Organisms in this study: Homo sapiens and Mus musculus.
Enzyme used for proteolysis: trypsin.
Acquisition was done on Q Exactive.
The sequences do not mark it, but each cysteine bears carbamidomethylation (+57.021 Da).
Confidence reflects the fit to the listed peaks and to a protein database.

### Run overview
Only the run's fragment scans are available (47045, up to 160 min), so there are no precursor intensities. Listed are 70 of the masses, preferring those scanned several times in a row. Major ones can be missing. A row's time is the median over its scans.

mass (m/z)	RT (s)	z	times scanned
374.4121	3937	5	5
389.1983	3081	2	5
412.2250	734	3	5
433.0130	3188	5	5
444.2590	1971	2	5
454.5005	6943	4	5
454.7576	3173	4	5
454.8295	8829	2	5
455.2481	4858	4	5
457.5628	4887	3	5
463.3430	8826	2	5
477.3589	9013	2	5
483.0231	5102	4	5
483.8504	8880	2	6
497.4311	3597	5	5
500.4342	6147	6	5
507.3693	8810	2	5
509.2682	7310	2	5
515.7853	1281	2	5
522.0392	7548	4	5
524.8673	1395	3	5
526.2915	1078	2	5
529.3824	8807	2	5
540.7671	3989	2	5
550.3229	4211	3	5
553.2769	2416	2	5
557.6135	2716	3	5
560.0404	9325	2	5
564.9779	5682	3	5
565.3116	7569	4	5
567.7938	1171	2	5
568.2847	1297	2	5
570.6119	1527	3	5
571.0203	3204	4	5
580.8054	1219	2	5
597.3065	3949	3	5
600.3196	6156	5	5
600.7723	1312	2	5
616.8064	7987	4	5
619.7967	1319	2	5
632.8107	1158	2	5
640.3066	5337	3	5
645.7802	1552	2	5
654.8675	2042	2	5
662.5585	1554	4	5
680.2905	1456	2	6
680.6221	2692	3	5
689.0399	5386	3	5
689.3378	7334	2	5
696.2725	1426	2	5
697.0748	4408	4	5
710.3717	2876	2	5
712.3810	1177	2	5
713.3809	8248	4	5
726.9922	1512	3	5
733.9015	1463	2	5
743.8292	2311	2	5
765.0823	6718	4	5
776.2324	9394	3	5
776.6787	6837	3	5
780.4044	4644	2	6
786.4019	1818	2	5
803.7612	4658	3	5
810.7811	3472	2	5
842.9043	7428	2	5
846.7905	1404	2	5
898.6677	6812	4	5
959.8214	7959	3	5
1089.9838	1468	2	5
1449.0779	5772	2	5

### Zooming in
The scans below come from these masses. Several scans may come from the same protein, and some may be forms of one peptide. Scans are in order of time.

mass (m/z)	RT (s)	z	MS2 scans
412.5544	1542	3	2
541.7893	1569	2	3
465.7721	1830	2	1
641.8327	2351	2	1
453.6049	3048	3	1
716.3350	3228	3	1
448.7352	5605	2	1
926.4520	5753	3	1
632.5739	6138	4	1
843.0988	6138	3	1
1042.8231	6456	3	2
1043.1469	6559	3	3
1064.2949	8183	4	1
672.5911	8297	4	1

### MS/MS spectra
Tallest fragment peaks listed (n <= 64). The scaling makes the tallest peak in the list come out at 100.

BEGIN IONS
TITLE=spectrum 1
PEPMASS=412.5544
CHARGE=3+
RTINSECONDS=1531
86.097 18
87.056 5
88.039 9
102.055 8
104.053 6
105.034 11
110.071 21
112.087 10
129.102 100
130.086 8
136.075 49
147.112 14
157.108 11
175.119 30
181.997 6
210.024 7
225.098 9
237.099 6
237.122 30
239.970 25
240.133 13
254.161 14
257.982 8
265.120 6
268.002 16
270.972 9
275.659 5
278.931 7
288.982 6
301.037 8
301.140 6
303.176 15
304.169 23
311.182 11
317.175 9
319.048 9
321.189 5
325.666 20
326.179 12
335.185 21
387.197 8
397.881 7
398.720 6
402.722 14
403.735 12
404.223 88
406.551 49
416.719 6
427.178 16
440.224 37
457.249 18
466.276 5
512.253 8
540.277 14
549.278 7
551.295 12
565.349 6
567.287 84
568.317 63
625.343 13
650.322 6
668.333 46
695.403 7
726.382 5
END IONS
Matches:
1) RPGEKTYTQR | confident
From: Splicing factor, proline- and glutamine-rich (SFPQ, P23246)
Marked peaks: {"175.119": "y1", "303.176": "y2", "404.223": "y3", "567.287": "y4", "668.333": "y5", "398.720": "y6²⁺", "540.277": "y9²⁺", "254.161": "b2", "311.182": "b3", "440.224": "b4", "568.317": "b5", "335.185": "b6²⁺", "416.719": "b7²⁺", "157.108": "y1-H2O", "387.197": "y3-NH3", "549.278": "y4-H2O", "650.322": "y5-H2O", "325.666": "y5-H2O²⁺", "551.295": "b5-NH3", "275.659": "b5-H2O²⁺", "326.179": "b6-H2O²⁺", "406.551": "precursor-H2O³⁺", "237.122": "internal-TY-CO", "265.120": "internal-TY", "102.055": "imm E", "112.087": "imm R-NH3", "136.075": "imm Y"}

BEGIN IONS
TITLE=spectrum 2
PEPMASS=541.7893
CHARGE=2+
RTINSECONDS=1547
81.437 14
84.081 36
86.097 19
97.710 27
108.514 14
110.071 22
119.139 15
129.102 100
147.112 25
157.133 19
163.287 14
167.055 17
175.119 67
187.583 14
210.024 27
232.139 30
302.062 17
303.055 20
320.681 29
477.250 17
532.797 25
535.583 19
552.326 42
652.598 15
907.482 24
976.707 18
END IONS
Matches: not identified

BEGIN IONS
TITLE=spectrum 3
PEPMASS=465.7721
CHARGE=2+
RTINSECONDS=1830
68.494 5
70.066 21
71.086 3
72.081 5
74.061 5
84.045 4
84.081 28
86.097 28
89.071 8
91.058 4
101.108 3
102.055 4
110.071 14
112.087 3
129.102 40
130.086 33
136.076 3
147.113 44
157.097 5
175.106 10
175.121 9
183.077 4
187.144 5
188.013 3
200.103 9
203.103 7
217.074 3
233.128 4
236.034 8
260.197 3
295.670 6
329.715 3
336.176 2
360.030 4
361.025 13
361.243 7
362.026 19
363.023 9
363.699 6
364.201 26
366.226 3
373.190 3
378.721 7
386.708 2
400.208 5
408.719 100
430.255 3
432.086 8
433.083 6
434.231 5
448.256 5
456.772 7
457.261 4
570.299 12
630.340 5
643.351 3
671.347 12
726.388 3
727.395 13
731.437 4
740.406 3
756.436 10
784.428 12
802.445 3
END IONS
Matches:
1) AQVRDTLK | fairly confident
From: Coagulation factor V (F5, P12259)
Marked peaks: {"147.113": "y1", "260.197": "y2", "361.243": "y3", "731.437": "y6", "366.226": "y6²⁺", "430.255": "y7²⁺", "200.103": "b2", "570.299": "b5", "671.347": "b6", "336.176": "b6²⁺", "784.428": "b7", "129.102": "y1-H2O", "130.086": "y1-NH3", "183.077": "b2-NH3", "643.351": "a6", "756.436": "a7", "456.772": "precursor-H2O²⁺", "457.261": "precursor-NH3²⁺", "72.081": "imm V", "74.061": "imm T", "84.045": "imm Q-NH3", "84.081": "imm K-NH3", "86.097": "imm L/I", "101.108": "imm K", "112.087": "imm R-NH3"}

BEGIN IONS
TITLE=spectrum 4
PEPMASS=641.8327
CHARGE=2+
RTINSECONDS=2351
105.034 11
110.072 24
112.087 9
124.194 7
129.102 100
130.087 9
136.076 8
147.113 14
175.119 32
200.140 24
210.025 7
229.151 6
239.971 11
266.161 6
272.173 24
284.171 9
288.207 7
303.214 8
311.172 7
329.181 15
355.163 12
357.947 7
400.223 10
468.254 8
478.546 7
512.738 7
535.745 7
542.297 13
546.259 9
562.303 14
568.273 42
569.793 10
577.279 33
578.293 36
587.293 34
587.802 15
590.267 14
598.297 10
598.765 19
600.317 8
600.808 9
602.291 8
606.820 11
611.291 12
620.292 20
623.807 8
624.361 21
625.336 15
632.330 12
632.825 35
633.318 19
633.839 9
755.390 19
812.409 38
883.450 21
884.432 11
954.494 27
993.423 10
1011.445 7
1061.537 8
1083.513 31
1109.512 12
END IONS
Matches:
1) AKEAAGPAPSPMR | confident
From: Cell division cycle protein 20 homolog (CDC20, Q12834)
Marked peaks: {"175.119": "y1", "587.293": "y5", "755.390": "y7", "812.409": "y8", "883.450": "y9", "954.494": "y10", "1083.513": "y11", "200.140": "b2", "329.181": "b3", "400.223": "b4", "625.336": "b7", "311.172": "b3-H2O", "546.259": "b12-NH3²⁺", "632.825": "precursor-H2O²⁺", "633.318": "precursor-NH3²⁺", "112.087": "imm R-NH3"}

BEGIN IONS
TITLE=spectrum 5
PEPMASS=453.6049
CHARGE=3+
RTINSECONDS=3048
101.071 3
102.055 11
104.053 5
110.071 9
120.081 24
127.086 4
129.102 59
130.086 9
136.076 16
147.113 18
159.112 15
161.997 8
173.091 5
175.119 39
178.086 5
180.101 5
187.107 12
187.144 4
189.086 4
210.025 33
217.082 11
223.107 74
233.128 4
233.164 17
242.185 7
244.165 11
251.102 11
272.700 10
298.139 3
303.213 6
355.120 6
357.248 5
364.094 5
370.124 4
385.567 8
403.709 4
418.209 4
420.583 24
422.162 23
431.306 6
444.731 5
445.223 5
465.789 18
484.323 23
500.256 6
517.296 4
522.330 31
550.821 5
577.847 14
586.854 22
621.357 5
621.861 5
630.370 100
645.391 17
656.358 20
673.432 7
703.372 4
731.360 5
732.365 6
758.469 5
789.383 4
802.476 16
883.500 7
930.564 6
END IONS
Matches:
1) VSELKEELKKR | confident
From: Heterogeneous nuclear ribonucleoprotein U (HNRNPU, Q00839)
Marked peaks: {"175.119": "y1", "303.213": "y2", "431.306": "y3", "272.700": "y4²⁺", "673.432": "y5", "802.476": "y6", "930.564": "y7", "465.789": "y7²⁺", "522.330": "y8²⁺", "586.854": "y9²⁺", "630.370": "y10²⁺", "420.583": "y10³⁺", "187.107": "b2", "577.847": "y9-H2O²⁺", "621.357": "y10-H2O²⁺", "621.861": "y10-NH3²⁺", "298.139": "b3-H2O", "159.112": "a2", "102.055": "imm E"}

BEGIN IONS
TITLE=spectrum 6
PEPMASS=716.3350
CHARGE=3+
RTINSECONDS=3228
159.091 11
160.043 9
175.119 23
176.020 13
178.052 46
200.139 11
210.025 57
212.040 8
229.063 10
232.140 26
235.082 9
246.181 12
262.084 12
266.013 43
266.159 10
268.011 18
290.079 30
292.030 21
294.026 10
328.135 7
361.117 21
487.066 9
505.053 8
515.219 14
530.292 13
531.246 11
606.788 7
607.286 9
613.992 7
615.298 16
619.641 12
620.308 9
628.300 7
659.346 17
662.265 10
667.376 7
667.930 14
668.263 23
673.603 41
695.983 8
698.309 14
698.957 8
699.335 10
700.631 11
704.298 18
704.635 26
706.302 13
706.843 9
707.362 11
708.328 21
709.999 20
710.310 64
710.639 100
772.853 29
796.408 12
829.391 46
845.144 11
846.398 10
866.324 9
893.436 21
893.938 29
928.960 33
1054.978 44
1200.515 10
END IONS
Matches:
1) CEAKLEGEHERDLESTSR isolated at M+1 | fairly confident
From: Zinc finger CCCH domain-containing protein 13 (ZC3H13, Q5T200)
Marked peaks: {"175.119": "y1", "615.298": "y10²⁺", "708.328": "y12²⁺", "772.853": "y13²⁺", "829.391": "y14²⁺", "893.436": "y15²⁺", "928.960": "y16²⁺", "619.641": "y16³⁺", "290.079": "b2", "361.117": "b3", "606.788": "y10-NH3²⁺", "699.335": "y12-H2O²⁺", "262.084": "a2", "709.999": "precursor-H2O³⁺", "710.310": "precursor-NH3³⁺", "607.286": "y10-NH3²⁺ isotope", "710.639": "precursor-NH3³⁺ isotope", "893.938": "y15²⁺ isotope"}

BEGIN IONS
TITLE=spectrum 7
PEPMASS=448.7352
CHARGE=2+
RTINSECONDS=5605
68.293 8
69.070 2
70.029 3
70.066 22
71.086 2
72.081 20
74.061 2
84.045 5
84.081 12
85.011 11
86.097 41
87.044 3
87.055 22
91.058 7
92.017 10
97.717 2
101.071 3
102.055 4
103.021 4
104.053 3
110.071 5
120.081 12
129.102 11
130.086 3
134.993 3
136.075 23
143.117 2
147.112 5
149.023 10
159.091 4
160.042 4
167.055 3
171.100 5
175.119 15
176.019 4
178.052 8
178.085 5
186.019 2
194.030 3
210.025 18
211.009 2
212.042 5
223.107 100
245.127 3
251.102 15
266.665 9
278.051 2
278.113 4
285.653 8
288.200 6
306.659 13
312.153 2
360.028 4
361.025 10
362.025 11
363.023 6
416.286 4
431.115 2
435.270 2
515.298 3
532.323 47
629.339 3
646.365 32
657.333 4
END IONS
Matches:
1) SYNPFLR | confident
From: Probable thioesterase PNKD (PNKD, Q8N490)
Marked peaks: {"175.119": "y1", "288.200": "y2", "435.270": "y3", "532.323": "y4", "266.665": "y4²⁺", "646.365": "y5", "251.102": "b2", "515.298": "y4-NH3", "629.339": "y5-NH3", "223.107": "a2", "245.127": "internal-PF", "278.113": "internal-YN", "70.066": "imm P", "86.097": "imm L/I", "87.055": "imm N", "120.081": "imm F", "136.075": "imm Y"}

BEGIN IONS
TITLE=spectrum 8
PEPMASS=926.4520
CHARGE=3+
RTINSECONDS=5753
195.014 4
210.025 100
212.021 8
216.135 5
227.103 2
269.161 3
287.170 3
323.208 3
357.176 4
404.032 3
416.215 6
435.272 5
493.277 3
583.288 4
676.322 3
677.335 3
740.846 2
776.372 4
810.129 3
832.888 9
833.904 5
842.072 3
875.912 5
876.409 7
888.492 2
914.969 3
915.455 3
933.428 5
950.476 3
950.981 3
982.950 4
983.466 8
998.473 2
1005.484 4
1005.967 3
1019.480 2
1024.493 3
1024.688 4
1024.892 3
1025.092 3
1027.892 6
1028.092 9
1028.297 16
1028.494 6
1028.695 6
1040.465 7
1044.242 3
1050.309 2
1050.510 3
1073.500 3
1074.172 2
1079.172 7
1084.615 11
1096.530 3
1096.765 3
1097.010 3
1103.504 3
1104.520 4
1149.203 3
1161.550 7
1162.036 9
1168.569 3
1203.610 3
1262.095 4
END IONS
Matches: no confident match

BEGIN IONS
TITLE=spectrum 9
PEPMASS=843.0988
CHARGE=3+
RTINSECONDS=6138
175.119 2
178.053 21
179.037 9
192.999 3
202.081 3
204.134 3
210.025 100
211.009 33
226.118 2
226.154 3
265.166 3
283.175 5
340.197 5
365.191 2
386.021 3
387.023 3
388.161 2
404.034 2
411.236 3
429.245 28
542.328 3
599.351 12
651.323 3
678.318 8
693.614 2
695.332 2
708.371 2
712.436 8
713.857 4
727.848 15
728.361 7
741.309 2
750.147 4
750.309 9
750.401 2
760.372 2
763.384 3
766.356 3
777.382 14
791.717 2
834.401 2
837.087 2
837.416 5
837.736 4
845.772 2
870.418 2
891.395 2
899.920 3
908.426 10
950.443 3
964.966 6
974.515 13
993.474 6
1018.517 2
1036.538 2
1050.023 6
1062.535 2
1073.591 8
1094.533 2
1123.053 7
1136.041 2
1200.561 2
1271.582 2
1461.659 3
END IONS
Matches:
1) GPKGPEEKKDCEVVMMIGLPGAGK | fairly confident
From: Heterogeneous nuclear ribonucleoprotein U (HNRNPU, Q00839)
Marked peaks: {"204.134": "y2", "429.245": "y5", "542.328": "y6", "599.351": "y7", "712.436": "y8", "974.515": "y10", "1073.591": "y11", "1094.533": "y20²⁺", "1123.053": "y21²⁺", "283.175": "b3", "340.197": "b4", "695.332": "b7", "678.318": "b12²⁺", "727.848": "b13²⁺", "777.382": "b14²⁺", "908.426": "b16²⁺", "964.966": "b17²⁺", "993.474": "b18²⁺", "1050.023": "b19²⁺", "265.166": "b3-H2O", "834.401": "b15-NH3²⁺", "899.920": "b16-NH3²⁺", "837.087": "precursor-H2O³⁺", "837.416": "precursor-NH3³⁺", "226.118": "internal-PGA", "226.154": "internal-PK"}

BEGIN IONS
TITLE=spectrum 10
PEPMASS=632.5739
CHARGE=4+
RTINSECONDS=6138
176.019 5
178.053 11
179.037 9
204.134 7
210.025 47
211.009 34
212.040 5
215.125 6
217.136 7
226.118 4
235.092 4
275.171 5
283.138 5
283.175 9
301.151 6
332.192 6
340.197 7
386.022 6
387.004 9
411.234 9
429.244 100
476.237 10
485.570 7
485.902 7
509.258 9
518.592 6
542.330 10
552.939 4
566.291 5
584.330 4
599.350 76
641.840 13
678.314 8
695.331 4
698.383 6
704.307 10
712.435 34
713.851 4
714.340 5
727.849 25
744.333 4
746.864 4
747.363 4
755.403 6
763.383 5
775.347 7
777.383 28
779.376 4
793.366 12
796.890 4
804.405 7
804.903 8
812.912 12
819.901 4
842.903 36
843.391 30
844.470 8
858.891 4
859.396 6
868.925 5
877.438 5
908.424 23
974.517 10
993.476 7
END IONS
The same neutral mass as scan 9, in a different charge state and at about the same time. Shared peaks include that scan's b16²⁺, b18²⁺, y2, y5, y6, y7, y8 and y10.
Matches:
1) GPKGPEEKKDCEVVMMIGLPGAGK | confident
From: Heterogeneous nuclear ribonucleoprotein U (HNRNPU, Q00839)
Marked peaks: {"204.134": "y2", "275.171": "y3", "332.192": "y4", "429.244": "y5", "215.125": "y5²⁺", "542.330": "y6", "599.350": "y7", "712.435": "y8", "974.517": "y10", "283.175": "b3", "340.197": "b4", "566.291": "b6", "695.331": "b7", "678.314": "b12²⁺", "727.849": "b13²⁺", "485.570": "b13³⁺", "777.383": "b14²⁺", "518.592": "b14³⁺", "842.903": "b15²⁺", "908.424": "b16²⁺", "993.476": "b18²⁺", "226.118": "internal-PGA", "283.138": "internal-PGAG", "485.902": "b13³⁺ isotope"}

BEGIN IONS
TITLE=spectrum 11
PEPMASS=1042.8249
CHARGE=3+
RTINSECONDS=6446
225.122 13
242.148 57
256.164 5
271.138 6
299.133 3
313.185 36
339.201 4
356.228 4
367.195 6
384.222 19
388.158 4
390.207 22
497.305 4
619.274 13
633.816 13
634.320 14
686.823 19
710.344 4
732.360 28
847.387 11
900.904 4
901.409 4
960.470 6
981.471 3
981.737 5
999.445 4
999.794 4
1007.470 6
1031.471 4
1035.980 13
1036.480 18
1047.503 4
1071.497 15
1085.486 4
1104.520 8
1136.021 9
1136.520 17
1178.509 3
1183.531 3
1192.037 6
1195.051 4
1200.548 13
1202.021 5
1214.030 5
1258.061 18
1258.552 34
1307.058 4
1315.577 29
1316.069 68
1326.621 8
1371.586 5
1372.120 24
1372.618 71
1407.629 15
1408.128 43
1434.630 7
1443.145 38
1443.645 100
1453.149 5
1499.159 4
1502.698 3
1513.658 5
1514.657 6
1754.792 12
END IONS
Matches:
1) LQAALDDEEAGGRPAMEPGNGSLDLGGDSAGR | fairly confident
From: Heterogeneous nuclear ribonucleoprotein U (HNRNPU, Q00839)
Marked peaks: {"390.207": "y4", "619.274": "y7", "732.360": "y8", "847.387": "y9", "960.470": "y10", "1047.503": "y11", "1104.520": "y12", "686.823": "y15²⁺", "900.904": "y19²⁺", "1007.470": "y21²⁺", "1035.980": "y22²⁺", "1071.497": "y23²⁺", "1136.021": "y24²⁺", "1200.548": "y25²⁺", "1258.061": "y26²⁺", "1315.577": "y27²⁺", "1372.120": "y28²⁺", "1407.629": "y29²⁺", "1443.145": "y30²⁺", "242.148": "b2", "313.185": "b3", "384.222": "b4", "497.305": "b5", "1326.621": "b13", "1754.792": "b17", "1258.552": "y14-NH3", "1192.037": "y25-NH3²⁺", "1307.058": "y27-NH3²⁺", "1434.630": "y30-NH3²⁺", "225.122": "b2-NH3", "367.195": "b4-NH3", "1031.471": "b21-H2O²⁺", "356.228": "a4", "256.164": "internal-AAL", "271.138": "internal-QAA", "901.409": "y19²⁺ isotope", "1036.480": "y22²⁺ isotope", "1136.520": "y24²⁺ isotope", "1316.069": "y27²⁺ isotope", "1372.618": "y28²⁺ isotope", "1408.128": "y29²⁺ isotope", "1443.645": "y30²⁺ isotope"}

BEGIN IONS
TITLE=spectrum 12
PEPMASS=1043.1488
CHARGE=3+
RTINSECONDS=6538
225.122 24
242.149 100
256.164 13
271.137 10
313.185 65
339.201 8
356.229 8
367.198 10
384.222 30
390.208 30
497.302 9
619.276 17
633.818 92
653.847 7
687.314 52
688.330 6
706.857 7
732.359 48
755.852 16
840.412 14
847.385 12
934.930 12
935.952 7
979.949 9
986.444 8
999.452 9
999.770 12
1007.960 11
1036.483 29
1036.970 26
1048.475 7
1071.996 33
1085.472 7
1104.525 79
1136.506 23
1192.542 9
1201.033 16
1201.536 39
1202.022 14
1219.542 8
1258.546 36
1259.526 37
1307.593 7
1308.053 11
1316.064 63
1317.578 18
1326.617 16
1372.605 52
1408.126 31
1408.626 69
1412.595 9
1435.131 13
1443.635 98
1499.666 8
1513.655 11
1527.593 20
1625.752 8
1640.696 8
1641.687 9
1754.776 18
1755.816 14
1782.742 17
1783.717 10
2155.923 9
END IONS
Against scan 11, the neutral mass is about 0.97 Da heavier. Recurring here: scan 11's b5, b13, b17, y4, y7, y8, y9 and y12. Shifted by that mass, divided by the ion's charge: scan 11's y15²⁺ to 687.314, y21²⁺ to 1007.960, y23²⁺ to 1071.996, y24²⁺ to 1136.506, y25²⁺ to 1201.033.
Matches:
1) LQAALDDEEAGGRPAMEPGN(deam)GSLDLGGDSAGR | confident
From: Heterogeneous nuclear ribonucleoprotein U (HNRNPU, Q00839)
Marked peaks: {"390.208": "y4", "619.276": "y7", "732.359": "y8", "847.385": "y9", "1104.525": "y12", "1219.542": "y13", "687.314": "y15²⁺", "1007.960": "y21²⁺", "1071.996": "y23²⁺", "1136.506": "y24²⁺", "1201.033": "y25²⁺", "1258.546": "y26²⁺", "1316.064": "y27²⁺", "1372.605": "y28²⁺", "1408.126": "y29²⁺", "1443.635": "y30²⁺", "242.149": "b2", "313.185": "b3", "384.222": "b4", "497.302": "b5", "1326.617": "b13", "1625.752": "b16", "1754.776": "b17", "1201.536": "y13-H2O", "999.452": "y21-NH3²⁺", "1435.131": "y30-NH3²⁺", "225.122": "b2-NH3", "367.198": "b4-NH3", "356.229": "a4", "256.164": "internal-AAL", "271.137": "internal-QAA", "1408.626": "y29²⁺ isotope"}

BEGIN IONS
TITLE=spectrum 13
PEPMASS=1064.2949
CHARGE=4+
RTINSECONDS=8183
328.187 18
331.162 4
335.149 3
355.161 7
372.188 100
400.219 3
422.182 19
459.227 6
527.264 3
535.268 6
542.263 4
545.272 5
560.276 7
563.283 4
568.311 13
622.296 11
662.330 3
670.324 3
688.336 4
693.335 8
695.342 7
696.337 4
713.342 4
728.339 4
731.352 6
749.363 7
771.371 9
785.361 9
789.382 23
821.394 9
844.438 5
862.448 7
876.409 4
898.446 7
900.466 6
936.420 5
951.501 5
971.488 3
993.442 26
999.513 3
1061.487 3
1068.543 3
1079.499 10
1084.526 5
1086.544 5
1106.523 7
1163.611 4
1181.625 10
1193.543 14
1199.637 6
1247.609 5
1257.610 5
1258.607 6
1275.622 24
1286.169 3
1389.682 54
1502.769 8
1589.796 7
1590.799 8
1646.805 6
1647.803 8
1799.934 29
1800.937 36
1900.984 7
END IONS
Matches: not identified

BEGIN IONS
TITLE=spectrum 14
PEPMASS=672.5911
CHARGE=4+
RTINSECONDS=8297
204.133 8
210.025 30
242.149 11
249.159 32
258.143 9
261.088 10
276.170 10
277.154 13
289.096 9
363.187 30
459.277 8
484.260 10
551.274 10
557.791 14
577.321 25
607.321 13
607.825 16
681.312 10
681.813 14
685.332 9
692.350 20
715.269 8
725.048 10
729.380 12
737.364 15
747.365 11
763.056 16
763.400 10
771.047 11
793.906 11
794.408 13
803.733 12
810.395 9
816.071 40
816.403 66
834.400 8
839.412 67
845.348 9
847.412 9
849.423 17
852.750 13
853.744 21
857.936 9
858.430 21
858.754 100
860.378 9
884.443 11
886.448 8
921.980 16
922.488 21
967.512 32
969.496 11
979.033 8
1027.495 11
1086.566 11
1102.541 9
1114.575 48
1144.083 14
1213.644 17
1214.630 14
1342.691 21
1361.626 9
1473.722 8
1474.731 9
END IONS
Matches:
1) LGACNDTLKQLMEVFKFDTISEK | confident
From: Antithrombin-III (Serpinc1, P32261, Mus musculus)
Marked peaks: {"363.187": "y3", "577.321": "y5", "692.350": "y6", "839.412": "y7", "967.512": "y8", "484.260": "y8²⁺", "1114.575": "y9", "557.791": "y9²⁺", "1213.644": "y10", "607.321": "y10²⁺", "1342.691": "y11", "1473.722": "y12", "737.364": "y12²⁺", "793.906": "y13²⁺", "857.936": "y14²⁺", "921.980": "y15²⁺", "1086.566": "y18²⁺", "816.071": "y20³⁺", "858.754": "y22³⁺", "242.149": "b3", "551.274": "b10²⁺", "1214.630": "b11", "607.825": "b11²⁺", "1474.731": "b13", "258.143": "y2-H2O", "849.423": "y14-NH3²⁺", "715.269": "b7-NH3", "261.088": "internal-ME", "276.170": "internal-FK", "289.096": "internal-GAC", "794.408": "y13²⁺ isotope", "816.403": "y20³⁺ isotope", "922.488": "y15²⁺ isotope"}

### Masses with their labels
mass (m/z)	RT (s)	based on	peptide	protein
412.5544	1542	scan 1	RPGEKTYTQR	SFPQ
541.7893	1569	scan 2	not assigned	-
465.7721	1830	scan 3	AQVRDTLK	F5
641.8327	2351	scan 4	AKEAAGPAPSPMR	CDC20
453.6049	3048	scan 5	VSELKEELKKR	HNRNPU
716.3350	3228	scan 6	CEAKLEGEHERDLESTSR isolated at M+1	ZC3H13
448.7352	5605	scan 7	SYNPFLR	PNKD
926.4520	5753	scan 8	not assigned	-
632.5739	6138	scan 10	GPKGPEEKKDCEVVMMIGLPGAGK	HNRNPU
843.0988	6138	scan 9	GPKGPEEKKDCEVVMMIGLPGAGK	HNRNPU
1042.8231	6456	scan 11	LQAALDDEEAGGRPAMEPGNGSLDLGGDSAGR	HNRNPU
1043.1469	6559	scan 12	LQAALDDEEAGGRPAMEPGN(deam)GSLDLGGDSAGR	HNRNPU
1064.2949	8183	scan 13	not assigned	-
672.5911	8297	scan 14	LGACNDTLKQLMEVFKFDTISEK	Serpinc1

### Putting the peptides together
- Scans 5, 9, 10, 11 and 12: 3 peptides of Heterogeneous nuclear ribonucleoprotein U (HNRNPU, Q00839). These scans cover residues 13-23, 38-69 and 487-510 of its 825 residues.